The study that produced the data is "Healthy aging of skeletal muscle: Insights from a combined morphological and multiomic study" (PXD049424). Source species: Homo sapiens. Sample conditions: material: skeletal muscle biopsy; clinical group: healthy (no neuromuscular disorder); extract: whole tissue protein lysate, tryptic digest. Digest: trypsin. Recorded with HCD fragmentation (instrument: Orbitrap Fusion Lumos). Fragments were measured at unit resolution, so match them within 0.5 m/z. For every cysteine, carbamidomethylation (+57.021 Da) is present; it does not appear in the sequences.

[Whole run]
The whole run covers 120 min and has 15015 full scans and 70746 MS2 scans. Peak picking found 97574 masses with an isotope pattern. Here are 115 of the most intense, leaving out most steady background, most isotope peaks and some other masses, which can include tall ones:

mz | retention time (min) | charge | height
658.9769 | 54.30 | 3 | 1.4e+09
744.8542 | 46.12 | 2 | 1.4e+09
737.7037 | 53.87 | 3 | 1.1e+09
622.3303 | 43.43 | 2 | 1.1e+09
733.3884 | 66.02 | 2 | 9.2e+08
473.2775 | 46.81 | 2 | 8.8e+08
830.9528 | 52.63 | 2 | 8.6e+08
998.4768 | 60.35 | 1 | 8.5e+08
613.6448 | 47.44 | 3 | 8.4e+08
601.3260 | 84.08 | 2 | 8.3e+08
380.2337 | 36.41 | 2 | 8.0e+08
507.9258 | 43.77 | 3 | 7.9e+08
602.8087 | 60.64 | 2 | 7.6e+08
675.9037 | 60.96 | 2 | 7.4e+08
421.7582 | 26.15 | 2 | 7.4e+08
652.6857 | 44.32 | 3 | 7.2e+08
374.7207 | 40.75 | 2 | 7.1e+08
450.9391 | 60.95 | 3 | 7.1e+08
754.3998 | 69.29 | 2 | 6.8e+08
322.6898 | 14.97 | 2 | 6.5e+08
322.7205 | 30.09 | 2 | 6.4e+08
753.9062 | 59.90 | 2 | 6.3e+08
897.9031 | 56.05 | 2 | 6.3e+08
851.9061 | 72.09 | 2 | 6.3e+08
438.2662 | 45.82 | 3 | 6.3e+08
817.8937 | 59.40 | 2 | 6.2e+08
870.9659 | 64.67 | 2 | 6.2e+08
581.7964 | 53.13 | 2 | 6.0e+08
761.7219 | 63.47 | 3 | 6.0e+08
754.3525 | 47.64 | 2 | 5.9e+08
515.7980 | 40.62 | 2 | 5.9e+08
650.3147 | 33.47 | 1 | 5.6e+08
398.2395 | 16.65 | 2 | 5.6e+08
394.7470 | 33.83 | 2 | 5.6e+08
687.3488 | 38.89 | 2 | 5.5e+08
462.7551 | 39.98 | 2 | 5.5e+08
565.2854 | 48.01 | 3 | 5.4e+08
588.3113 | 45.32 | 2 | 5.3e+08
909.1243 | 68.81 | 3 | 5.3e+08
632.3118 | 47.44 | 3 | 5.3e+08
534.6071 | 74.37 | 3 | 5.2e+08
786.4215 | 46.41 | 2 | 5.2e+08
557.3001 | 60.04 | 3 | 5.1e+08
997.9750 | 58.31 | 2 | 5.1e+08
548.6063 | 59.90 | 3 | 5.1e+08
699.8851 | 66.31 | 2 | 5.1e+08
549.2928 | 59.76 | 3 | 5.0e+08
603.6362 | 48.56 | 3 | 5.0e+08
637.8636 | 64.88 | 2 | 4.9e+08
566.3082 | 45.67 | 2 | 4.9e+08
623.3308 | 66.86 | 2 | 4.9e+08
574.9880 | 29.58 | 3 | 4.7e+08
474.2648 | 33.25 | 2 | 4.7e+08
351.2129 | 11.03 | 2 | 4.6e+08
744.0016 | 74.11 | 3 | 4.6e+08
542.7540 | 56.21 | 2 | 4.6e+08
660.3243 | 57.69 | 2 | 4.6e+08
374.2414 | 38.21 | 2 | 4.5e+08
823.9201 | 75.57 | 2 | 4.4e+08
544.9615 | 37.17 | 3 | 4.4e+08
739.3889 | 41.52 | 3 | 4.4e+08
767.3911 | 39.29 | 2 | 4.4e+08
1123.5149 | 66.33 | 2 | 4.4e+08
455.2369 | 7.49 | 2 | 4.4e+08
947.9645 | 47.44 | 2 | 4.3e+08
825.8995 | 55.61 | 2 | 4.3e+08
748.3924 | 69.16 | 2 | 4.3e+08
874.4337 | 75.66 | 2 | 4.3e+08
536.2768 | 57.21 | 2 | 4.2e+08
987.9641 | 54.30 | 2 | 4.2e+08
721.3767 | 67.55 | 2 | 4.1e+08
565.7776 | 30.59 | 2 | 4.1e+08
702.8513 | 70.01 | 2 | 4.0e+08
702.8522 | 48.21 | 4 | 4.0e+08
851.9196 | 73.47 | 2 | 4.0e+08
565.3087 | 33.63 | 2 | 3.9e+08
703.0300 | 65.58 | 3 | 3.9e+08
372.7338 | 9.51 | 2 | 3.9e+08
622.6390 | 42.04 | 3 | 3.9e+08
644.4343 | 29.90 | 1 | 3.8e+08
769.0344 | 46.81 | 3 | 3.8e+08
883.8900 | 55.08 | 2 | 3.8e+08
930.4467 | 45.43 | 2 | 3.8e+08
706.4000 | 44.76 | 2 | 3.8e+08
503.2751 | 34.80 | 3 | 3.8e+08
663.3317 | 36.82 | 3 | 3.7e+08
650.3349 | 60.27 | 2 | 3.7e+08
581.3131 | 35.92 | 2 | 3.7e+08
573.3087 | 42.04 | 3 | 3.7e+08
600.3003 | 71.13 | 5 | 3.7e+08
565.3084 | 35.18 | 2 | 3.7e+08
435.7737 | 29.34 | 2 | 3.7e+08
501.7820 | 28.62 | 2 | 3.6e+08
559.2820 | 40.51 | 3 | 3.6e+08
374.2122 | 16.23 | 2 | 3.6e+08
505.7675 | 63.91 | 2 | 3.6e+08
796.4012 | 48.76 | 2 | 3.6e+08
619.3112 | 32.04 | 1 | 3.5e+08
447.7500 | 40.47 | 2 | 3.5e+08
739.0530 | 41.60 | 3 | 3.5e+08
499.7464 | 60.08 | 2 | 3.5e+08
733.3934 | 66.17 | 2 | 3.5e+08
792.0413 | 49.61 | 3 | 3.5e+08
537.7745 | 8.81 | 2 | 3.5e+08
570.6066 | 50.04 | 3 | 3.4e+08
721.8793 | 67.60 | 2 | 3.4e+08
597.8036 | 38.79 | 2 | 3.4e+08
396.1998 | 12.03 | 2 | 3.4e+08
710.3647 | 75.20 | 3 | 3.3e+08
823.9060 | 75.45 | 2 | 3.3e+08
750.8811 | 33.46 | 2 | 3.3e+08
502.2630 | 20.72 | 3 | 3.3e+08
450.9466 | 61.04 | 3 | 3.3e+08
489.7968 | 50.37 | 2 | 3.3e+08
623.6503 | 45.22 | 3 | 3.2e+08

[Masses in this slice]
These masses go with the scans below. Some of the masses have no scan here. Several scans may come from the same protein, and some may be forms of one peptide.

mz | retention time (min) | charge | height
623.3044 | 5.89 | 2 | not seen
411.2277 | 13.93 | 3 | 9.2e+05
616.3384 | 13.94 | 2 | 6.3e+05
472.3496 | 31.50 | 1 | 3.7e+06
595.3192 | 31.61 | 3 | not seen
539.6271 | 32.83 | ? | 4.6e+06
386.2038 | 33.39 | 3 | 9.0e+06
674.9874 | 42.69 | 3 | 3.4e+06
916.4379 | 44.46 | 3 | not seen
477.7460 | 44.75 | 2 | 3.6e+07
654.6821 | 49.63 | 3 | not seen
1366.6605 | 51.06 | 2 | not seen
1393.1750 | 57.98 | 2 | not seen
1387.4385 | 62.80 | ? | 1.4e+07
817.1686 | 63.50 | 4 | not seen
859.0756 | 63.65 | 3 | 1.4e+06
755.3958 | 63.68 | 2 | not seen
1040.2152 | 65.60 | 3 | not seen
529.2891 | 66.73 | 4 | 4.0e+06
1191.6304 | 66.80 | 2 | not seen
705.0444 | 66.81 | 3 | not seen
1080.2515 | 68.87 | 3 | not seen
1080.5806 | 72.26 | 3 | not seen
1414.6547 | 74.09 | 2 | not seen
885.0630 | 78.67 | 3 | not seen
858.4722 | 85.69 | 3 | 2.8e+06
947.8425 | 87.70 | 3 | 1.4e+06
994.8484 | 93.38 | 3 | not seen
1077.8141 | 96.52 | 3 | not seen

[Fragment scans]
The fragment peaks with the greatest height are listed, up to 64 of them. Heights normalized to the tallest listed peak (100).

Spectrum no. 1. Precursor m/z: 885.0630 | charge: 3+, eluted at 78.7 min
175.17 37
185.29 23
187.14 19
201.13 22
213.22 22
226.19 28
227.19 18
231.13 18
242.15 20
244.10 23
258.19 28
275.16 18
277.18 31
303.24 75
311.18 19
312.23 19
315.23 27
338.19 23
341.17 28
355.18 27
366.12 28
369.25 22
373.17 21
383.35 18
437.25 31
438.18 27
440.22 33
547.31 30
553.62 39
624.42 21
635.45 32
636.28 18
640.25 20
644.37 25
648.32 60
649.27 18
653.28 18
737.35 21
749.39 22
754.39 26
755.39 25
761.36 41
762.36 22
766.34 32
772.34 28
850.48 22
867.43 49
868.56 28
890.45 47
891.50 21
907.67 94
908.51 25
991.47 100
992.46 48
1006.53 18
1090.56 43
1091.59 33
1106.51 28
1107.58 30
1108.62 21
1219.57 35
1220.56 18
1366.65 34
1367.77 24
ID: CNYTNIQETYFEVTELTEDQR
How sure: firm
Other contenders: -
From: Titin (TTN, Q8WZ42)
Peak annotations:
| m/z | ion |
|---|---|
| 991.47 | y8 |
| 303.24 | y2 |
| 648.32 | y5 |
| 992.46 | y8 M+1 |
| 890.45 | y7 |
| 1090.56 | y9 |
| 761.36 | y6 |
| 175.17 | y1 |
| 1219.57 | y10 |
| 1366.65 | y11 |
| 1091.59 | y9 M+1 |
| 635.45 | b10-H2O^2 |
| 766.34 | b6 |
| 547.31 | y4 |
| 1106.51 | b9-H2O |
| 644.37 | b10^2 |
| 1367.77 | y11 M+1 |
| 749.39 | b6-NH3 |
| 762.36 | y6 M+1 |
| 891.50 | y7 M+1 |
| 275.16 | b2 |
| 1220.56 | y10 M+1 |
| 649.27 | y5 M+1 |
| 653.28 | b5 |

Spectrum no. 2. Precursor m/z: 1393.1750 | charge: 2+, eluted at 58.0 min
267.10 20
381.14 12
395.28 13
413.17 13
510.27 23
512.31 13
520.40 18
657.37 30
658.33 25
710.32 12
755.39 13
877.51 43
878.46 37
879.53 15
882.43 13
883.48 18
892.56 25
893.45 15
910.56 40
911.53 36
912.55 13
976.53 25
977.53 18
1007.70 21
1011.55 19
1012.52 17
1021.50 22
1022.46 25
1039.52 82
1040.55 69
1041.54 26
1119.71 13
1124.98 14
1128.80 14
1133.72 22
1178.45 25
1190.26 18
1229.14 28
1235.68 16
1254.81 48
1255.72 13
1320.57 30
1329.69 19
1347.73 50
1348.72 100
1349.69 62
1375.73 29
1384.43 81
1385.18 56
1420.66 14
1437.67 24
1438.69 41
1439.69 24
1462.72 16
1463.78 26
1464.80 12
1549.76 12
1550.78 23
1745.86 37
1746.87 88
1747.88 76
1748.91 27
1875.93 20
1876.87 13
ID: ESITVGWHEPVSN(+0.98)GGSAVVGYHLEMK as its M+1 isotope
How sure: good
Other contenders: -
From: Titin (TTN, Q8WZ42)
Peak annotations:
| m/z | ion |
|---|---|
| 1039.52 | b9 |
| 1347.73 | y13 |
| 877.51 | y7 |
| 910.56 | b8 |
| 1745.86 | y17 |
| 657.37 | y5 |
| 1022.46 | b9-NH3 |
| 892.56 | b8-H2O |
| 976.53 | y8 |
| 1437.67 | b13 |
| 1021.50 | b9-H2O |
| 1329.69 | y13-H2O |
| 1011.55 | a9 |
| 520.40 | y4 |
| 977.53 | y8 M+1 |
| 1235.68 | b11 |
| 1462.72 | y14 |
| 893.45 | b8-H2O M+1 |
| 1420.66 | b13-NH3 |
| 755.39 | b7-H2O |
| 882.43 | a8 |
| 413.17 | b4-H2O |
| 512.31 | b5-H2O |
| 1549.76 | y15 |

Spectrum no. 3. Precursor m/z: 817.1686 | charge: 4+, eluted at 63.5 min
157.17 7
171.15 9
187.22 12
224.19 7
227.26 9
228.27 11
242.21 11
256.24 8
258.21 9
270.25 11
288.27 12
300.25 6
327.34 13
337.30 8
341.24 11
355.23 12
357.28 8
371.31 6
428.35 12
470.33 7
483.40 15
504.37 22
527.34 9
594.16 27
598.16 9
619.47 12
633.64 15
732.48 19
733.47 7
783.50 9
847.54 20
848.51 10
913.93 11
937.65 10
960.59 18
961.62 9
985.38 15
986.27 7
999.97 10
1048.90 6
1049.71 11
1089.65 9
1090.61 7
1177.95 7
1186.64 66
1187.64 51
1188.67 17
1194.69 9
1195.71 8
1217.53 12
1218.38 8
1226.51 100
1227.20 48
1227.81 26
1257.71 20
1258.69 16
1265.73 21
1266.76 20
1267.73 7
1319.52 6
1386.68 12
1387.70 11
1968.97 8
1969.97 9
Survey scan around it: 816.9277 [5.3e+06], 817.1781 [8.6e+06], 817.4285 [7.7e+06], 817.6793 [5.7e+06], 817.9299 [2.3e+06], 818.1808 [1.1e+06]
ID: no reliable match

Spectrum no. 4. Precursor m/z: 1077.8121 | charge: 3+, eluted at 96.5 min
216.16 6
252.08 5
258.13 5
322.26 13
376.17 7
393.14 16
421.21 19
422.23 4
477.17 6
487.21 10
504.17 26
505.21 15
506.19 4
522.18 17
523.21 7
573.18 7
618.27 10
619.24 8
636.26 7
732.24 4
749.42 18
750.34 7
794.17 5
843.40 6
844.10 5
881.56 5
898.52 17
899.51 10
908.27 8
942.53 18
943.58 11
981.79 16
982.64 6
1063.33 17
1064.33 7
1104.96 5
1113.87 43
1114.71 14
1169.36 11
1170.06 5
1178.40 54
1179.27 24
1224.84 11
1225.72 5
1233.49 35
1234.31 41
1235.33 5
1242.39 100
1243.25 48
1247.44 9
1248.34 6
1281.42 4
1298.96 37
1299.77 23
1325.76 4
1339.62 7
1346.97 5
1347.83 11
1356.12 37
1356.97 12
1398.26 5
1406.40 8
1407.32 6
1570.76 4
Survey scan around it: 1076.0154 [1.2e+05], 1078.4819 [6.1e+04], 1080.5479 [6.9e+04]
ID: CN(-17.03)YTNIQETYFEVTELTEDQRYEFR
How sure: fair
Other contenders: -
From: Titin (TTN, Q8WZ42), if the peptide is right
Peak annotations:
| m/z | ion |
|---|---|
| 1242.39 | y19^2 |
| 1178.40 | y18^2 |
| 1113.87 | y17^2 |
| 1298.96 | y20^2 |
| 1356.12 | y21^2 |
| 504.17 | b4-H2O |
| 421.21 | b3 |
| 749.42 | b6 |
| 898.52 | y6 |
| 522.18 | b4 |
| 1063.33 | y16^2 |
| 981.79 | y15^2 |
| 393.14 | a3 |
| 322.26 | y2 |
| 1169.36 | y18-H2O^2 |
| 899.51 | y6 M+1 |
| 618.27 | b5-H2O |
| 1406.40 | y22^2 |
| 908.27 | y14^2 |
| 523.21 | b4 M+1 |
| 750.34 | b6 M+1 |
| 636.26 | b5 |
| 1339.62 | y10-NH3 |
| 843.40 | y13^2 |
| 258.13 | b2 |
| 794.17 | y12^2 |
| 881.56 | y6-NH3 |
| 422.23 | b3 M+1 |
| 732.24 | b6-NH3 |

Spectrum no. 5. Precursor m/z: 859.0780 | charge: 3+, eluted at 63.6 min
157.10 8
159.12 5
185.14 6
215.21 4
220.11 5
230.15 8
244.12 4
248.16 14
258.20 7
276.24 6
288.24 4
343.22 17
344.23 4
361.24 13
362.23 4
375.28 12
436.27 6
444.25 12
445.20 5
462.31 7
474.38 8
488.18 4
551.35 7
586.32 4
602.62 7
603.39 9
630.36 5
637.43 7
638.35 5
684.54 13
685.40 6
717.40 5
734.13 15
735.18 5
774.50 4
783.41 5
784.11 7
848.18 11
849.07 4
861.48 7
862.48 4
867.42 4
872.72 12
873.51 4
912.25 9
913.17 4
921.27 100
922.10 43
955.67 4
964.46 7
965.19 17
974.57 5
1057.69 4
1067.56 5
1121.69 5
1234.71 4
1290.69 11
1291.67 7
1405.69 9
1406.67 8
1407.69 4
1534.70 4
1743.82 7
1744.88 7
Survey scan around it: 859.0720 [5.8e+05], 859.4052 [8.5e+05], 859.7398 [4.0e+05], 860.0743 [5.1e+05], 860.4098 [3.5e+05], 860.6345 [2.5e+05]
ID: CSLTWSPPLQDGGSDISHYVVEK
How sure: firm
Other contenders: -
From: Titin (TTN, Q8WZ42)
Peak annotations:
| m/z | ion |
|---|---|
| 921.27 | y17^2 |
| 343.22 | b3-H2O |
| 248.16 | b2 |
| 361.24 | b3 |
| 444.25 | b4-H2O |
| 375.28 | y3 |
| 872.72 | y16^2 |
| 1290.69 | y12 |
| 1405.69 | y13 |
| 912.25 | y17-H2O^2 |
| 474.38 | y4 |
| 230.15 | b2-H2O |
| 1406.67 | y13 M+1 |
| 1291.67 | y12 M+1 |
| 1743.82 | y16 |
| 964.46 | y18^2 |
| 637.43 | y5 |
| 462.31 | b4 |
| 1744.88 | y16 M+1 |
| 861.48 | y7 |
| 258.20 | y2-H2O |
| 276.24 | y2 |
| 220.11 | a2 |
| 717.40 | b6-H2O |
| 974.57 | y8 |
| 159.12 | imm. W |
| 630.36 | b5-H2O |
| 774.50 | y6 |
| 1057.69 | y19^2 |
| 362.23 | b3 M+1 |
| 862.48 | y7 M+1 |
| 955.67 | y18-H2O^2 |

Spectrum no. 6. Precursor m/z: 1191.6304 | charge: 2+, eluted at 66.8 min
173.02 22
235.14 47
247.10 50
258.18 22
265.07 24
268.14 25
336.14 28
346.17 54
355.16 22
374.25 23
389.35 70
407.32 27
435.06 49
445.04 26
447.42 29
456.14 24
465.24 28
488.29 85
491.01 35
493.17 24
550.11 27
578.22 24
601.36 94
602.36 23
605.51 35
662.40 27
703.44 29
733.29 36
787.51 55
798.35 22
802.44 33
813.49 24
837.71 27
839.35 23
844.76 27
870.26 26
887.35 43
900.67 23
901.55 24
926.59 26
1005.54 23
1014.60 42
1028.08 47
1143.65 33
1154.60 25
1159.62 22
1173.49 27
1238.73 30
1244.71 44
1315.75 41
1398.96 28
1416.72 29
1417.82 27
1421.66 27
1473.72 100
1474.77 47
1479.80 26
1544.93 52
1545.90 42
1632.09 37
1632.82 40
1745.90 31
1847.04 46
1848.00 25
ID: YTVTATNSAGTATENLSVIVLEK
How sure: firm
Other contenders: -
From: Titin (TTN, Q8WZ42)
Peak annotations:
| m/z | ion |
|---|---|
| 1473.72 | y14 |
| 601.36 | y5 |
| 488.29 | y4 |
| 389.35 | y3 |
| 787.51 | y7 |
| 346.17 | b3-H2O |
| 1544.93 | y15 |
| 247.10 | b2-H2O |
| 1474.77 | y14 M+1 |
| 1847.04 | y18 |
| 1244.71 | y11 |
| 1014.60 | y9 |
| 1545.90 | y15 M+1 |
| 1315.75 | y12 |
| 733.29 | b7-H2O |
| 1143.65 | y10 |
| 1745.90 | y17 |
| 1416.72 | y13 |
| 465.24 | b4 |
| 336.14 | a3 |
| 1417.82 | y13 M+1 |
| 1848.00 | y18 M+1 |
| 265.07 | b2 |
| 602.36 | y5 M+1 |
| 900.67 | y8 |
| 258.18 | y2-H2O |

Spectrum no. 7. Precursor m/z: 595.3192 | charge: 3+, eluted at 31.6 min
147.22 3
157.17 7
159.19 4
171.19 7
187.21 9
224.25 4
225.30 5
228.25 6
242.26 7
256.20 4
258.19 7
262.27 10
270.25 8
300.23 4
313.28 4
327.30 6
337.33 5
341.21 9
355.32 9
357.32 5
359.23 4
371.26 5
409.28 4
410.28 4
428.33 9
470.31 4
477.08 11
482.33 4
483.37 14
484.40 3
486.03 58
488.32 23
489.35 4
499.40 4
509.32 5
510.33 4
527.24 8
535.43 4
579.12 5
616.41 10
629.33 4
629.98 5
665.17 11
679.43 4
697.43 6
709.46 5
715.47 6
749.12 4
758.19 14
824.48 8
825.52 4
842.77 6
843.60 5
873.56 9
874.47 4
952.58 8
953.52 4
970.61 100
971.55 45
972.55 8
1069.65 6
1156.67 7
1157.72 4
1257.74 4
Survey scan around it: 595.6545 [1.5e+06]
ID: VGLGEATSVPGTVKPEDK
How sure: firm
Other contenders: -
From: Titin (TTN, Q8WZ42)
Peak annotations:
| m/z | ion |
|---|---|
| 970.61 | y9 |
| 486.03 | y9^2 |
| 971.55 | y9 M+1 |
| 488.32 | y4 |
| 758.19 | y15^2 |
| 665.17 | y13^2 |
| 477.08 | y9-H2O^2 |
| 262.27 | y2 |
| 616.41 | y5 |
| 428.33 | a5 |
| 873.56 | y8 |
| 270.25 | b3 |
| 952.58 | y9-H2O |
| 157.17 | b2 |
| 1156.67 | y11 |
| 242.26 | a3 |
| 327.30 | b4 |
| 509.32 | b6-H2O |
| 579.12 | y11^2 |
| 470.31 | y4-H2O |
| 489.35 | y4 M+1 |
| 1157.72 | y11 M+1 |
| 499.40 | a6 |
| 1257.74 | y12 |
| 874.47 | y8 M+1 |
| 629.33 | y12^2 |
| 147.22 | y1 |

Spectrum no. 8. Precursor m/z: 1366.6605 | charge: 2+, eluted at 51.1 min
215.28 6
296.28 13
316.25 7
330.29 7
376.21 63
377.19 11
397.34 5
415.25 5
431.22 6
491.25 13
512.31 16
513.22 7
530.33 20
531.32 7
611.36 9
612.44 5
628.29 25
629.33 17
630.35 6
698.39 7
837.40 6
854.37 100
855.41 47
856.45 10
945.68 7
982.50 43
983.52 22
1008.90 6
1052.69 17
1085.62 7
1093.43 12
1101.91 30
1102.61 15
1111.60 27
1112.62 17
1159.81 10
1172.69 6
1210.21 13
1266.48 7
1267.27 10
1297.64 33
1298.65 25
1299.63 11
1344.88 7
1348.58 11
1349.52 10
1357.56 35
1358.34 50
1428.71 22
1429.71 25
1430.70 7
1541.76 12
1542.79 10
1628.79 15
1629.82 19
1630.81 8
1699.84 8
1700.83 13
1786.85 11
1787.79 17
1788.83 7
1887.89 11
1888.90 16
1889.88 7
ID: VTLTDVSQTSASLMWEKPEHDGGSR as its M+1 isotope
How sure: good
Other contenders: -
From: Titin (TTN, Q8WZ42)
Peak annotations:
| m/z | ion |
|---|---|
| 854.37 | y8 |
| 376.21 | y4 |
| 855.41 | y8 M+1 |
| 982.50 | y9 |
| 1357.56 | p-H2O^2 |
| 1297.64 | y11 |
| 1111.60 | y10 |
| 1298.65 | y11 M+1 |
| 1429.71 | y12 M+1 |
| 628.29 | y6 |
| 1428.71 | y12 |
| 983.52 | y9 M+1 |
| 530.33 | b5 |
| 629.33 | b6 |
| 1112.62 | y10 M+1 |
| 512.31 | b5-H2O |
| 1888.90 | y17 M+1 |
| 1628.79 | y14 |
| 296.28 | b3-H2O |
| 491.25 | y5 |
| 1541.76 | y13 |
| 377.19 | y4 M+1 |
| 1887.89 | y17 |
| 1786.85 | y16 |
| 1542.79 | y13 M+1 |
| 611.36 | b6-H2O |
| 1699.84 | y15 |
| 698.39 | b7-H2O |
| 945.68 | b9 |
| 1085.62 | b11-H2O |
| 531.32 | b5 M+1 |
| 513.22 | b5-H2O M+1 |
| 837.40 | y8-NH3 |
| 1172.69 | b12-H2O |
| 630.35 | b6 M+1 |
| 397.34 | b4-H2O |
| 415.25 | b4 |

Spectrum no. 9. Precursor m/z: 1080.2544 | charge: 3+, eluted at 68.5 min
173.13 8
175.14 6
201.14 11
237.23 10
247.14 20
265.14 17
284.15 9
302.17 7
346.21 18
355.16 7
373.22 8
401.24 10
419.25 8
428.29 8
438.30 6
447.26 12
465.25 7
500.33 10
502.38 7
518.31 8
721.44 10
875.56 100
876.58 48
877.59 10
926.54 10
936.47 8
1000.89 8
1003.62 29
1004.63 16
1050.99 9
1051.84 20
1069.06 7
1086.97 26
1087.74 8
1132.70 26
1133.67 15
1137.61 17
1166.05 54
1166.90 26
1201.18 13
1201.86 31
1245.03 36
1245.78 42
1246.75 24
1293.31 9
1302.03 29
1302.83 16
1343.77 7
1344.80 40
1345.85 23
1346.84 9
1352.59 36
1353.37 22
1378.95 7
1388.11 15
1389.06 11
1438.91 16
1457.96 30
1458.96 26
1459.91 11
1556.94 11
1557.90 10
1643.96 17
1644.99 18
Compared with scan 6, this peptide measures about 856.50 Da heavier. The peaks in common include that scan's b2 and b4. Shifted by that mass: scan 6's y3 to 1245.78 (y12 here), y4 to 1344.80 (y13 here), y5 to 1457.96 (y14 here), y7 to 1643.96 (y16 here).
ID: YTVTATNSAGTATENLSVIVLEKPGPPVGPVR
How sure: firm
Other contenders: -
From: Titin (TTN, Q8WZ42)
Peak annotations:
| m/z | ion |
|---|---|
| 875.56 | y9 |
| 1166.05 | y23^2 |
| 876.58 | y9 M+1 |
| 1245.78 | y12 |
| 1344.80 | y13 |
| 1245.03 | y25^2 |
| 1352.59 | y27^2 |
| 1457.96 | y14 |
| 1302.03 | y26^2 |
| 1003.62 | y10 |
| 1132.70 | y11 |
| 1086.97 | y21^2 |
| 1458.96 | y14 M+1 |
| 1246.75 | y12 M+1 |
| 1345.85 | y13 M+1 |
| 247.14 | b2-H2O |
| 346.21 | b3-H2O |
| 1644.99 | y16 M+1 |
| 1643.96 | y16 |
| 1137.61 | y22^2 |
| 265.14 | b2 |
| 1004.63 | y10 M+1 |
| 1388.11 | y28^2 |
| 1133.67 | y11 M+1 |
| 1201.18 | y24^2 |
| 447.26 | b4-H2O |
| 1556.94 | y15 |
| 721.44 | y7 |
| 237.23 | a2 |
| 1557.90 | y15 M+1 |
| 1050.99 | y20^2 |
| 428.29 | y4 |
| 936.47 | y18^2 |
| 518.31 | b5-H2O |
| 1000.89 | y19^2 |
| 465.25 | b4 |
| 502.38 | y10^2 |
| 1378.95 | y28-H2O^2 |
| 438.30 | y9^2 |
| 175.14 | y1 |

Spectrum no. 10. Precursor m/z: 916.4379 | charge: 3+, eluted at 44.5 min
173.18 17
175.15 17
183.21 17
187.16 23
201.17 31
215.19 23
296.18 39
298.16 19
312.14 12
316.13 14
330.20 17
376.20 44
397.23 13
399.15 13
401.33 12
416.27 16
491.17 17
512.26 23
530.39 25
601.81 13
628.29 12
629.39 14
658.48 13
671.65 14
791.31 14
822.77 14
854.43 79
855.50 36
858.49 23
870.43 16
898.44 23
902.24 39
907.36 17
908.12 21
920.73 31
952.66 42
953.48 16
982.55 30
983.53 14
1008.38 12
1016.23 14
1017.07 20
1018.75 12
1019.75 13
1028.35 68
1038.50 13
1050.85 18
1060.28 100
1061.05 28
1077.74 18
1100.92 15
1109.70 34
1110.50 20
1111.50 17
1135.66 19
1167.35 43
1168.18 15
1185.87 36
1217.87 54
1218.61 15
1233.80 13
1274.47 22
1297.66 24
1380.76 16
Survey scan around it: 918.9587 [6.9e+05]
ID: VTLTDVSQTSASLM(+15.99)WEKPEHDGGSR
How sure: firm
Other contenders: -
From: Titin (TTN, Q8WZ42)
Peak annotations:
| m/z | ion |
|---|---|
| 1060.28 | y19^2 |
| 854.43 | y8 |
| 1217.87 | y22^2 |
| 376.20 | y4 |
| 1167.35 | y21^2 |
| 952.66 | y17^2 |
| 296.18 | b3-H2O |
| 902.24 | y16^2 |
| 855.50 | y8 M+1 |
| 1109.70 | y20^2 |
| 201.17 | b2 |
| 982.55 | y9 |
| 530.39 | b5 |
| 1297.66 | y11 |
| 858.49 | y15^2 |
| 512.26 | b5-H2O |
| 1274.47 | y23^2 |
| 183.21 | b2-H2O |
| 175.15 | y1 |
| 491.17 | y5 |
| 173.18 | a2 |
| 629.39 | b6 |
| 983.53 | y9 M+1 |
| 601.81 | y16^3 |
| 397.23 | b4-H2O |
| 628.29 | y6 |

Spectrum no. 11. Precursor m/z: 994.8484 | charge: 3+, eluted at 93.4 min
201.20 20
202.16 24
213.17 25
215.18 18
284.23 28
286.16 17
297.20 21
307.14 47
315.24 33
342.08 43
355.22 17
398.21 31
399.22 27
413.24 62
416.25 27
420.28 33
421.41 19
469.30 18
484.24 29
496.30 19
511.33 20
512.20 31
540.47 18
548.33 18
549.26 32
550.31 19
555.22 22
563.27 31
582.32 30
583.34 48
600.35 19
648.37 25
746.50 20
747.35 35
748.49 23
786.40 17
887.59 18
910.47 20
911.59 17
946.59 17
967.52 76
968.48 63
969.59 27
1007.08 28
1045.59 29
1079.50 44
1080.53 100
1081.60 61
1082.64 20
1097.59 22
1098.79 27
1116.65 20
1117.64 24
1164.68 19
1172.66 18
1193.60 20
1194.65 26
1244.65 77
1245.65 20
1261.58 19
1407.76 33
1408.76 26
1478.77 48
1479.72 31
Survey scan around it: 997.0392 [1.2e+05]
ID: NSITLAWGKPIYDGGSEILGYVVEICK
How sure: firm
Other contenders: -
From: Titin (TTN, Q8WZ42)
Peak annotations:
| m/z | ion |
|---|---|
| 1080.53 | y9 |
| 967.52 | y8 |
| 1081.60 | y9 M+1 |
| 583.34 | b6-NH3 |
| 307.14 | y2 |
| 747.35 | y6 |
| 420.28 | y3 |
| 315.24 | b3 |
| 549.26 | y4 |
| 398.21 | b4-H2O |
| 582.32 | b6-H2O |
| 484.24 | y8^2 |
| 416.25 | b4 |
| 648.37 | y5 |
| 202.16 | b2 |
| 297.20 | b3-H2O |
| 910.47 | y7 |
| 511.33 | b5-H2O |
| 1193.60 | y10 |
| 600.35 | b6 |
| 1164.68 | b11-NH3 |
| 786.40 | b7 |

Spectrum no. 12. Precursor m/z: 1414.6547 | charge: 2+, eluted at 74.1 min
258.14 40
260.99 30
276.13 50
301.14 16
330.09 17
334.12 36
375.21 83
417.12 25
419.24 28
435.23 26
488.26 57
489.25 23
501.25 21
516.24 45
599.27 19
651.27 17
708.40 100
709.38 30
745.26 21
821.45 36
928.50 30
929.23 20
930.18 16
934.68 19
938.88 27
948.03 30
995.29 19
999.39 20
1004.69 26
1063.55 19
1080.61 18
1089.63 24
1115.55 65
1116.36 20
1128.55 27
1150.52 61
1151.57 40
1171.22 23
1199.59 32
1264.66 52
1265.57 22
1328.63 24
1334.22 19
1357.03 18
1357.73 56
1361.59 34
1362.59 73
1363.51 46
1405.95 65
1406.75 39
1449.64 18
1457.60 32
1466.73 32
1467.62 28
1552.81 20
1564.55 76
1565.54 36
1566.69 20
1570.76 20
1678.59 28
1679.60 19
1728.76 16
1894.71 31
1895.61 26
ID: DSMTVCWNRPDSDGGSEIIGYIVEK
How sure: firm
Other contenders: -
From: Titin (TTN, Q8WZ42)
Peak annotations:
| m/z | ion |
|---|---|
| 708.40 | y6 |
| 375.21 | y3 |
| 1564.55 | b13 |
| 1362.59 | b11 |
| 1405.95 | p-H2O^2 |
| 1150.52 | b9 or y10 |
| 488.26 | y4 |
| 1264.66 | y12 |
| 276.13 | y2 |
| 1363.51 | b11 M+1 |
| 516.24 | b5-H2O |
| 258.14 | y2-H2O |
| 334.12 | b3 |
| 1565.54 | b13 M+1 |
| 821.45 | y7 |
| 1466.73 | y14 |
| 1894.71 | b17 |
| 948.03 | b17^2 |
| 709.38 | y6 M+1 |
| 1678.59 | b15 |
| 1467.62 | y14 M+1 |
| 435.23 | b4 |
| 1895.61 | b17 M+1 |
| 1004.69 | b18^2 |
| 417.12 | b4-H2O |
| 1089.63 | b20^2 |
| 489.25 | y4 M+1 |
| 1171.22 | b21^2 |
| 1265.57 | y12 M+1 |
| 1679.60 | b15 M+1 |
| 934.68 | y8 |
| 1063.55 | y9 |
| 1449.64 | b12 |
| 1357.03 | y24^2 |
| 651.27 | y5 |

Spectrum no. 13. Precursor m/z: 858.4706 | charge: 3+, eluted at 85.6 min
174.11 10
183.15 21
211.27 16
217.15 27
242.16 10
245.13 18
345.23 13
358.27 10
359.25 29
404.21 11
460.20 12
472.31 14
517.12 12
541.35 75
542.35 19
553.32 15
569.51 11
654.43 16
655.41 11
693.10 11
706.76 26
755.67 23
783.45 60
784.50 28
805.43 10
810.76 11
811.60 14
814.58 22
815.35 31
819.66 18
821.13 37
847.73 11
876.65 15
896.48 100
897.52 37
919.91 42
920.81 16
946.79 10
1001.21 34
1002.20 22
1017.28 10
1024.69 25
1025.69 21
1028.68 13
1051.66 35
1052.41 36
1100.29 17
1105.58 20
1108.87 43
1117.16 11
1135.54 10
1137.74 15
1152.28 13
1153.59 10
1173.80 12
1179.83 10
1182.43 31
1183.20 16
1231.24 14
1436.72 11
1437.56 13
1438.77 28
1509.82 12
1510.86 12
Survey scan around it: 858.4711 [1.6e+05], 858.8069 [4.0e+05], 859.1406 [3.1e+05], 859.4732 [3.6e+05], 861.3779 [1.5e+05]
ID: LPFNTYSIQAGEDLKIEIPVIGR
How sure: firm
Other contenders: -
From: Titin (TTN, Q8WZ42)
Peak annotations:
| m/z | ion |
|---|---|
| 896.48 | y8 |
| 541.35 | y5 |
| 783.45 | y7 |
| 1108.87 | y20^2 |
| 919.91 | y17^2 |
| 821.13 | y22^3 |
| 897.52 | y8 M+1 |
| 1051.66 | y19^2 |
| 1001.21 | y18^2 |
| 1182.43 | y21^2 |
| 1438.77 | y13 |
| 784.50 | y7 M+1 |
| 1024.69 | y9 |
| 755.67 | y14^2 |
| 183.15 | a2 |
| 542.35 | y5 M+1 |
| 819.66 | y15^2 |
| 654.43 | y6 |
| 211.27 | b2 |
| 1137.74 | y10 |
| 472.31 | b4 |
| 345.23 | y3 |
| 1509.82 | y14 |
| 1510.86 | y14 M+1 |
| 1436.72 | b13 |
| 569.51 | y10^2 |
| 1017.28 | b18^2 |
| 358.27 | b3 |
| 805.43 | b7-H2O |
| 1135.54 | b10 |

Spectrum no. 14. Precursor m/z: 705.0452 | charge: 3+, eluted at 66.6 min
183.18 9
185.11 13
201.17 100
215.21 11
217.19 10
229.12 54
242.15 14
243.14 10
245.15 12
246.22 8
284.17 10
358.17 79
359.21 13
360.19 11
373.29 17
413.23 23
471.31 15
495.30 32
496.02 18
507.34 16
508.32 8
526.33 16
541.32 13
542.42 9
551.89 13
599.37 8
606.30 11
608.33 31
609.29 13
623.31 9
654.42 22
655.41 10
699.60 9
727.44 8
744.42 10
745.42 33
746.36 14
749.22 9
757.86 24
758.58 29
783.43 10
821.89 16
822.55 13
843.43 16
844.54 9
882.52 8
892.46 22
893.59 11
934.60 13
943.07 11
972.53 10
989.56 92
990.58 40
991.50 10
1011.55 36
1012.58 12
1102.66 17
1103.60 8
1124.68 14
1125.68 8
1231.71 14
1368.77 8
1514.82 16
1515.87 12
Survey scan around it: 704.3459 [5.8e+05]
ID: DIEIKPSVELPFHTFNVK
How sure: good
Other contenders: -
From: Titin (TTN, Q8WZ42)
Peak annotations:
| m/z | ion |
|---|---|
| 201.17 | a2 |
| 989.56 | y8 |
| 358.17 | b3 |
| 229.12 | b2 |
| 990.58 | y8 M+1 |
| 1011.55 | b9 |
| 745.42 | y6 |
| 495.30 | y8^2 |
| 608.33 | y5 |
| 757.86 | y13^2 |
| 892.46 | y7 |
| 373.29 | y6^2 |
| 1102.66 | y9 |
| 821.89 | y14^2 |
| 1514.82 | y13 |
| 507.34 | y4 |
| 471.31 | b4 |
| 746.36 | y6 M+1 |
| 1124.68 | b10 |
| 1231.71 | y10 |
| 609.29 | y5 M+1 |
| 551.89 | y9^2 |
| 934.60 | b16^2 |
| 359.21 | b3 M+1 |
| 1012.58 | b9 M+1 |
| 1515.87 | y13 M+1 |
| 893.59 | y7 M+1 |
| 943.07 | y16^2 |
| 360.19 | y3 |
| 744.42 | b13-H2O^2 |
| 972.53 | y8-NH3 |
| 783.43 | b7 |
| 882.52 | b8 |
| 1103.60 | y9 M+1 |
| 1125.68 | b10 M+1 |
| 599.37 | b5 |
| 246.22 | y2 |
| 1368.77 | b12 |
| 727.44 | y6-H2O |

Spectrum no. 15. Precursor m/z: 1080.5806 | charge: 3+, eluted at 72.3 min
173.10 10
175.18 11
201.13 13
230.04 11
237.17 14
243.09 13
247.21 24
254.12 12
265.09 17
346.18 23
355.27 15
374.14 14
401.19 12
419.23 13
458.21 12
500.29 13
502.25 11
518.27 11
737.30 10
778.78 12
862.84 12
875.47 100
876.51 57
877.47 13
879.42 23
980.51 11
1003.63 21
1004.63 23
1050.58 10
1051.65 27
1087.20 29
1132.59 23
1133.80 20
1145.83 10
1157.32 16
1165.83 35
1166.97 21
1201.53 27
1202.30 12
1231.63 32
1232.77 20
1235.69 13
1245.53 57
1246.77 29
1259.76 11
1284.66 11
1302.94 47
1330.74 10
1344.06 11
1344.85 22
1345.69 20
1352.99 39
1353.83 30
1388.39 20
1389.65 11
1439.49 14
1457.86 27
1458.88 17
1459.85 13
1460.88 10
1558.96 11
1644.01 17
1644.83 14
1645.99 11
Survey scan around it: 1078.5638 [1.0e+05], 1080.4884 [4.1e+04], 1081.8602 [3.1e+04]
Compared with scan 9, the neutral mass is about 0.98 Da heavier. Shared peaks include scan 9's y13, y14, y16, y21^2, y23^2, y24^2, y27^2 and y28^2.
ID: YTVTATNSAGTATEN(+0.98)LSVIVLEKPGPPVGPVR
How sure: fair
Other contenders: -
From: Titin (TTN, Q8WZ42), if the peptide is right
Peak annotations:
| m/z | ion |
|---|---|
| 875.47 | y9 |
| 876.51 | y9 M+1 |
| 1245.53 | y25^2 or y12 |
| 1352.99 | y27^2 |
| 1165.83 | y23^2 |
| 1231.63 | b24^2 |
| 1087.20 | y21^2 |
| 1201.53 | y24^2 |
| 1457.86 | y14 |
| 1051.65 | y20^2 |
| 879.42 | y17^2 |
| 346.18 | b3-H2O |
| 1132.59 | y11 |
| 1344.85 | y13 |
| 1003.63 | y10 |
| 1388.39 | y28^2 |
| 1345.69 | y13 M+1 |
| 265.09 | b2 |
| 1458.88 | y14 M+1 |
| 1644.01 | y16 |
| 1644.83 | y16 M+1 |
| 237.17 | a2 |
| 518.27 | b5-H2O |
| 175.18 | y1 |
| 502.25 | y10^2 |

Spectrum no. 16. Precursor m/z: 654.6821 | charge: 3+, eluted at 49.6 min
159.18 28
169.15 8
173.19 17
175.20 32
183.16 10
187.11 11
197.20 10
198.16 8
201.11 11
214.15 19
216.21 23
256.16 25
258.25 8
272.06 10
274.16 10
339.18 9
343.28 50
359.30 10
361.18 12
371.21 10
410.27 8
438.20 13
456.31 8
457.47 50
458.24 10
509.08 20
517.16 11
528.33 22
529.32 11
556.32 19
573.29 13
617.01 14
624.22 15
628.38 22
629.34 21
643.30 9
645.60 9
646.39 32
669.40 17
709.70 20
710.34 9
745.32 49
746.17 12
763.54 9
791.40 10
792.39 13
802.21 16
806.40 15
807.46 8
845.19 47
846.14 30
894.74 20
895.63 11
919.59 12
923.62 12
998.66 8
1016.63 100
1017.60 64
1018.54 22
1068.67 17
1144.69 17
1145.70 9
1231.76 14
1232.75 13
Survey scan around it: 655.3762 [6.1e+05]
ID: SSVSLAWSKPIYDGGAPVK
How sure: firm
Other contenders: -
From: Titin (TTN, Q8WZ42)
Peak annotations:
| m/z | ion |
|---|---|
| 1016.63 | y10 |
| 1017.60 | y10 M+1 |
| 343.28 | y3 |
| 745.32 | y14^2 |
| 845.19 | y16^2 |
| 175.20 | b2 |
| 159.18 | imm. W |
| 256.16 | b3-H2O |
| 528.33 | y6 |
| 894.74 | y17^2 |
| 509.08 | y10^2 |
| 1144.69 | y11 |
| 806.40 | y8 |
| 1231.76 | y12 |
| 1232.75 | y12 M+1 |
| 919.59 | y9 |
| 361.18 | b4 |
| 274.16 | b3 |
| 643.30 | y7 |
| 1145.70 | y11 M+1 |
| 456.31 | b5-H2O |
| 807.46 | y8 M+1 |
| 998.66 | y10-H2O |

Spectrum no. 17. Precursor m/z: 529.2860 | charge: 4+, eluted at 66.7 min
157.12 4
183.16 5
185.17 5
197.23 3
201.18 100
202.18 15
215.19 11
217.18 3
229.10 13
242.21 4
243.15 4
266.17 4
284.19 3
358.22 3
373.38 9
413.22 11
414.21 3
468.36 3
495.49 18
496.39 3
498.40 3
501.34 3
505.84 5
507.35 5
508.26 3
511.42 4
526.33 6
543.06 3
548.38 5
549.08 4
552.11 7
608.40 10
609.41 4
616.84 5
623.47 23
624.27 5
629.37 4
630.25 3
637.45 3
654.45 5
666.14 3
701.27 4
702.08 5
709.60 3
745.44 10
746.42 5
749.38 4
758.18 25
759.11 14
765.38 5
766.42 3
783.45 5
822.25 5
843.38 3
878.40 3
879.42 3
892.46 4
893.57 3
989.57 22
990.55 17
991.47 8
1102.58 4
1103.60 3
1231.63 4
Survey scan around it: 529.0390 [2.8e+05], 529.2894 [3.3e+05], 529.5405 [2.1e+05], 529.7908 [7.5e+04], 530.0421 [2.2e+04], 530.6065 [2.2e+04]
Relative to scan 14, the neutral mass is about 1.00 Da heavier. Recurring here: scan 14's b2, b3, b7 and y13^2.
ID: DIEIKPSVELPFHTFN(+0.98)VK
How sure: fair
Other contenders: DIEIKPSVELPFHTFNVK as its M+1 isotope [speculative]
From: Titin (TTN, Q8WZ42), if the peptide is right
Peak annotations under the best match:
| m/z | ion |
|---|---|
| 201.18 | a2 |
| 758.18 | y13^2 |
| 623.47 | y16-H2O^3 |
| 229.10 | b2 |
| 783.45 | b7 |
| 765.38 | b7-H2O |
| 616.84 | y10^2 |
| 358.22 | b3 |

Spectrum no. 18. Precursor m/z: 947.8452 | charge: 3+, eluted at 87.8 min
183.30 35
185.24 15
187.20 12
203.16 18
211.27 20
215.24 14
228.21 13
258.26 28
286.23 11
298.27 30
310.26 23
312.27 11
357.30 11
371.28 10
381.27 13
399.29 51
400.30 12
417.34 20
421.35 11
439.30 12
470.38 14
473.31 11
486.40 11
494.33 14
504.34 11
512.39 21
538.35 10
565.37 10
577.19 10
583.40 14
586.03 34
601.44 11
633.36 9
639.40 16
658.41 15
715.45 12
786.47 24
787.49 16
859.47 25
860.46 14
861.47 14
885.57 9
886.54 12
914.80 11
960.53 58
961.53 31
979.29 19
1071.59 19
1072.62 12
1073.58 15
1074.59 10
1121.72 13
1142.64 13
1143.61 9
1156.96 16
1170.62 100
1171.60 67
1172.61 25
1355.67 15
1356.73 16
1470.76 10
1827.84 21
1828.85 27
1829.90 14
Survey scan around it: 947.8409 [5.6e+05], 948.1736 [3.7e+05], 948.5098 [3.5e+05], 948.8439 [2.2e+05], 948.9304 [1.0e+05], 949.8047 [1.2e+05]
ID: TTITIAWVKPLFDGGAPITGYTVEYK
How sure: firm
Other contenders: -
From: Titin (TTN, Q8WZ42)
Peak annotations:
| m/z | ion |
|---|---|
| 1170.62 | y10 |
| 1171.60 | y10 M+1 |
| 960.53 | y8 |
| 399.29 | b4-H2O |
| 586.03 | y10^2 |
| 961.53 | y8 M+1 |
| 298.27 | b3-H2O |
| 1828.85 | y17 M+1 |
| 859.47 | y7 |
| 310.26 | y2 |
| 512.39 | b5-H2O |
| 1827.84 | y17 |
| 417.34 | b4 |
| 203.16 | b2 |
| 639.40 | y5 |
| 1356.73 | y13 M+1 |
| 1156.96 | y21^2 |
| 1355.67 | y13 |
| 185.24 | b2-H2O |
| 1073.58 | y9 |
| 583.40 | b6-H2O |
| 860.46 | y7 M+1 |
| 400.30 | b4-H2O M+1 |
| 439.30 | y3 |
| 886.54 | b8 |
| 421.35 | y3-H2O or y7-H2O^2 |
| 601.44 | b6 |
| 914.80 | y17^2 |
| 538.35 | y4 |
| 1074.59 | y9 M+1 |
| 1470.76 | y14 |

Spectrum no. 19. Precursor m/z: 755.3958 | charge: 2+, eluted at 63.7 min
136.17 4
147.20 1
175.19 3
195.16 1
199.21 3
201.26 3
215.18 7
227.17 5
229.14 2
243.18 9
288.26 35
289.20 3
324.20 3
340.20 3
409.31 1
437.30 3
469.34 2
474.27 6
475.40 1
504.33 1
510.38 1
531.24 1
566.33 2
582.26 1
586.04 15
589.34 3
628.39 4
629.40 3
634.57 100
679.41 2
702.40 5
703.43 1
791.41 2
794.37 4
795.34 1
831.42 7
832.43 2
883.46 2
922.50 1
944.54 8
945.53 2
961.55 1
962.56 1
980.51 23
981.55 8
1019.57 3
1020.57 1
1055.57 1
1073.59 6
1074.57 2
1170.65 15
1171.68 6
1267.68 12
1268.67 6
ID: IEPPEIELDADLR
How sure: firm
Other contenders: -
From: Titin (TTN, Q8WZ42)
Peak annotations:
| m/z | ion |
|---|---|
| 634.57 | y11^2 |
| 288.26 | y2 |
| 1170.65 | y10 |
| 586.04 | y10^2 |
| 1267.68 | y11 |
| 243.18 | b2 |
| 944.54 | y8 |
| 831.42 | y7 |
| 215.18 | a2 |
| 474.27 | y4 |
| 1073.59 | y9 |
| 1171.68 | y10 M+1 |
| 1268.67 | y11 M+1 |
| 702.40 | y6 |
| 437.30 | b4 |
| 1019.57 | b9-NH3 |
| 175.19 | y1 |
| 589.34 | y5 |
| 340.20 | b3 |
| 945.53 | y8 M+1 |
| 1074.57 | y9 M+1 |
| 566.33 | b5 |
| 832.43 | y7 M+1 |
| 679.41 | b6 |
| 1020.57 | b9-NH3 M+1 |
| 1055.57 | y9-H2O |
| 703.43 | y6 M+1 |
| 475.40 | y4 M+1 |

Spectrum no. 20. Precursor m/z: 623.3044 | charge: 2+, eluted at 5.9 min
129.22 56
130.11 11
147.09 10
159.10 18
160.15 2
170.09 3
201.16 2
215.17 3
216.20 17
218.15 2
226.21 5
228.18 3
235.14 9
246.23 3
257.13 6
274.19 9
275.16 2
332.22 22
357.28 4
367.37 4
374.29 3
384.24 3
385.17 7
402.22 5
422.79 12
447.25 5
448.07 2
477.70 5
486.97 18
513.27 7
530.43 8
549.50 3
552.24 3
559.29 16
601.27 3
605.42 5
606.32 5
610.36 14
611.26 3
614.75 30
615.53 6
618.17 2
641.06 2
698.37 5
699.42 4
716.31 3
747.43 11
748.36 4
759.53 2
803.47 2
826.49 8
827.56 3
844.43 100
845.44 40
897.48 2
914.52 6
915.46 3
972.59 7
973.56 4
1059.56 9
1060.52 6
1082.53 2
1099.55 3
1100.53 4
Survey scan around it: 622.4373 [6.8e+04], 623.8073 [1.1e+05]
ID: WSKPHYDGGAK
How sure: firm
Other contenders: -
From: Titin (TTN, Q8WZ42)
Peak annotations:
| m/z | ion |
|---|---|
| 844.43 | y8 |
| 129.22 | y1-H2O |
| 845.44 | y8 M+1 |
| 614.75 | p-H2O^2 |
| 332.22 | y4 |
| 486.97 | y9^2 |
| 610.36 | y6 |
| 422.79 | y8^2 |
| 747.43 | y7 |
| 147.09 | y1 |
| 1059.56 | y10 |
| 274.19 | b2 |
| 530.43 | y10^2 |
| 826.49 | y8-H2O |
| 385.17 | b3-NH3 |
| 972.59 | y9 |
| 914.52 | b7 |
| 1060.52 | y10 M+1 |
| 447.25 | y5 |
| 402.22 | b3 |
| 748.36 | y7 M+1 |
| 973.56 | y9 M+1 |
| 246.23 | a2 |
| 1099.55 | b10 |
| 827.56 | y8-H2O M+1 |
| 611.26 | y6 M+1 |
| 915.46 | b7 M+1 |
| 384.24 | b3-H2O |
| 201.16 | y2-NH3 |
| 1082.53 | b10-NH3 |
| 218.15 | y2 |
| 448.07 | y5 M+1 |
| 897.48 | b7-NH3 |

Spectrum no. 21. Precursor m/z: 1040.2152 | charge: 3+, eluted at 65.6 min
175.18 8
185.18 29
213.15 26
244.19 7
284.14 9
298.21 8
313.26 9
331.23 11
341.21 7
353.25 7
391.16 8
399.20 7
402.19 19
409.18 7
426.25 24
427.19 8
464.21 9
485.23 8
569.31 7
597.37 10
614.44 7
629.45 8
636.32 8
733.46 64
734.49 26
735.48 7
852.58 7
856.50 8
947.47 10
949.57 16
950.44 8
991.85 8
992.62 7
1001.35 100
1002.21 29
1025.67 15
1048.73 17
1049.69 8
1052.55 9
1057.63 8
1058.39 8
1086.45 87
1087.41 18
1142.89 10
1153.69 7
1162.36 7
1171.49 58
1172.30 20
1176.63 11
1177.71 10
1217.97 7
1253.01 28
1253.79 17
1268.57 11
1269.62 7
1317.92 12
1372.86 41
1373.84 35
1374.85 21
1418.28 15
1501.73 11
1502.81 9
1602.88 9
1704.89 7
ID: none found

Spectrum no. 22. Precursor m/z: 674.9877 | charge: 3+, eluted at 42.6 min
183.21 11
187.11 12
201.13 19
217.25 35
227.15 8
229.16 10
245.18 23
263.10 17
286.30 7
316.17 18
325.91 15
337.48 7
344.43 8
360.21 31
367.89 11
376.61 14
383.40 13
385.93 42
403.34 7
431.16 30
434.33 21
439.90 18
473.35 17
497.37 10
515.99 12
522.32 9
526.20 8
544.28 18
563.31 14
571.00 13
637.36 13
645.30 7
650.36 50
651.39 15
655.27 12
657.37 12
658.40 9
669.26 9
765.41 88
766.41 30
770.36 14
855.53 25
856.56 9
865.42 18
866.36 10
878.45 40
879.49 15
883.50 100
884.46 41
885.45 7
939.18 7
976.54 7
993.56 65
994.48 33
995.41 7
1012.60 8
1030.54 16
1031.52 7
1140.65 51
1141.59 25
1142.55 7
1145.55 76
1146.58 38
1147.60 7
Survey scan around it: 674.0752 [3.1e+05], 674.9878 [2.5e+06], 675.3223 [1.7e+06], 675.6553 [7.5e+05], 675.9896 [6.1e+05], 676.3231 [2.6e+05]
ID: EREEEPLFDIDSEMRK
How sure: firm
Other contenders: -
From: Titin (TTN, Q8WZ42)
Peak annotations:
| m/z | ion |
|---|---|
| 883.50 | b7 |
| 765.41 | y6 |
| 1145.55 | b9 |
| 993.56 | y8 |
| 1140.65 | y9 |
| 650.36 | y5 |
| 385.93 | b6^2 |
| 884.46 | b7 M+1 |
| 878.45 | y7 |
| 1146.58 | b9 M+1 |
| 994.48 | y8 M+1 |
| 766.41 | y6 M+1 |
| 1141.59 | y9 M+1 |
| 434.33 | y3 |
| 439.90 | y7^2 |
| 865.42 | b7-H2O |
| 544.28 | b4 |
| 1030.54 | b8 |
| 325.91 | y5^2 or y8-H2O^3 |
| 879.49 | y7 M+1 |
| 651.39 | y5 M+1 |
| 770.36 | b6 |
| 563.31 | y4 |
| 571.00 | y9^2 |
| 383.40 | y6^2 |
| 655.27 | b5-H2O |
| 515.99 | b8^2 |
| 497.37 | y8^2 |
| 866.36 | b7-H2O M+1 |
| 669.26 | p-H2O^3 |
| 526.20 | b4-H2O |
| 645.30 | a5 |
| 1031.52 | b8 M+1 |
| 337.48 | b5^2 |
| 976.54 | y8-NH3 |

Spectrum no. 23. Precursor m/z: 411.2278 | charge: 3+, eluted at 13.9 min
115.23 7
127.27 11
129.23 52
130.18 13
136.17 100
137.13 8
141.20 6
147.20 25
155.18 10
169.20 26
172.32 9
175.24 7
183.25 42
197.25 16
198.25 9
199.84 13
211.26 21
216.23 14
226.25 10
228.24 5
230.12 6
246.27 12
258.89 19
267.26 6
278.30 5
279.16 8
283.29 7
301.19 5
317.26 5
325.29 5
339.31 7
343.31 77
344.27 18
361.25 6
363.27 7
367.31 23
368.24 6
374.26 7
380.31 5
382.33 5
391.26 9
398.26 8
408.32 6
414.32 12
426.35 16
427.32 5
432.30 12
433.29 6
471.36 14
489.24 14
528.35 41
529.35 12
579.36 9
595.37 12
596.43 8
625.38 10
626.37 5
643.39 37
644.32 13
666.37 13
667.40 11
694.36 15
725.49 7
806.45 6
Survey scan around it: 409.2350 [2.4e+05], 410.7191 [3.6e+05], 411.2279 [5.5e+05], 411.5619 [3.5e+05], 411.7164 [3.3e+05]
Compared with scan 16, the neutral mass is about 730.36 Da lighter. Shared peaks include that scan's y3, y6, y7 and y8. Moved by the same mass: scan 16's y11 to 414.32 (y4 here).
ID: SKPIYDGGAPVK
How sure: firm
Other contenders: -
From: Titin (TTN, Q8WZ42)
Peak annotations:
| m/z | ion |
|---|---|
| 136.17 | imm. Y |
| 343.31 | y3 |
| 129.23 | y1-H2O |
| 528.35 | y6 |
| 643.39 | y7 |
| 147.20 | y1 |
| 426.35 | b4 |
| 471.36 | y5 |
| 216.23 | b2 |
| 644.32 | y7 M+1 |
| 529.35 | y6 M+1 |
| 246.27 | y2 |
| 414.32 | y4 |
| 625.38 | y7-H2O |
| 172.32 | y3^2 |
| 806.45 | y8 |
| 408.32 | b4-H2O |
| 325.29 | y3-H2O |
| 427.32 | b4 M+1 |
| 228.24 | y2-H2O |

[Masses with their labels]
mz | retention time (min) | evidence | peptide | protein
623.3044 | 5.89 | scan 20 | WSKPHYDGGAK | TTN
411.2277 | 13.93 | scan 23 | SKPIYDGGAPVK | TTN
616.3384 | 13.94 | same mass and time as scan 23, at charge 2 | SKPIYDGGAPVK | TTN
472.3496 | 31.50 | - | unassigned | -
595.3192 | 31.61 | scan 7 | VGLGEATSVPGTVKPEDK | TTN
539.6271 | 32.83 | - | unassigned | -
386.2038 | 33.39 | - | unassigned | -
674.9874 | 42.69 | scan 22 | EREEEPLFDIDSEMRK | TTN
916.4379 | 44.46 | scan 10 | VTLTDVSQTSASLM(+15.99)WEKPEHDGGSR | TTN
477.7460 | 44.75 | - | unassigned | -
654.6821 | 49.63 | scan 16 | SSVSLAWSKPIYDGGAPVK | TTN
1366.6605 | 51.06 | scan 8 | VTLTDVSQTSASLMWEKPEHDGGSR as its M+1 isotope | TTN
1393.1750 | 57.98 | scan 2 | ESITVGWHEPVSN(+0.98)GGSAVVGYHLEMK as its M+1 isotope | TTN
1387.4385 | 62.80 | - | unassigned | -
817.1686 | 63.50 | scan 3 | unassigned | -
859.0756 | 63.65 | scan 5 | CSLTWSPPLQDGGSDISHYVVEK | TTN
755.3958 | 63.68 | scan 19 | IEPPEIELDADLR | TTN
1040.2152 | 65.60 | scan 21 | unassigned | -
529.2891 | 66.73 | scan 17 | DIEIKPSVELPFHTFN(+0.98)VK (uncertain) | TTN, if the peptide is right
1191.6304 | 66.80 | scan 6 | YTVTATNSAGTATENLSVIVLEK | TTN
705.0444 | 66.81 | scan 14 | DIEIKPSVELPFHTFNVK | TTN
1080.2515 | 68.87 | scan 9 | YTVTATNSAGTATENLSVIVLEKPGPPVGPVR | TTN
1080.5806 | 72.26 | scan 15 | YTVTATNSAGTATEN(+0.98)LSVIVLEKPGPPVGPVR (uncertain) | TTN, if the peptide is right
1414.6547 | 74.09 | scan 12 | DSMTVCWNRPDSDGGSEIIGYIVEK | TTN
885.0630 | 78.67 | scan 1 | CNYTNIQETYFEVTELTEDQR | TTN
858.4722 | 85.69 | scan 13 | LPFNTYSIQAGEDLKIEIPVIGR | TTN
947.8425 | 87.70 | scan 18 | TTITIAWVKPLFDGGAPITGYTVEYK | TTN
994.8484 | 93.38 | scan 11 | NSITLAWGKPIYDGGSEILGYVVEICK | TTN
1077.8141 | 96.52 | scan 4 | CN(-17.03)YTNIQETYFEVTELTEDQRYEFR (uncertain) | TTN, if the peptide is right

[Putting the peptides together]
- Scans 1, 2, 5, 6, 7, 8, 9, 10, 11, 12, 13, 14, 16, 18, 19, 20, 22 and 23: 17 peptides of Titin (TTN, Q8WZ42). These scans cover residues 24663-24685, 24760-24784, 24861-24887, 24928-24945, 25146-25170, 25243-25265, 25309-25340, 25944-25962, 26029-26041, 26317-26334, 26632-26642, 26661-26681, 27025-27050, 27106-27121 and 27611-27636 of its 34350 residues. Scans 4, 15 and 17 may belong here too.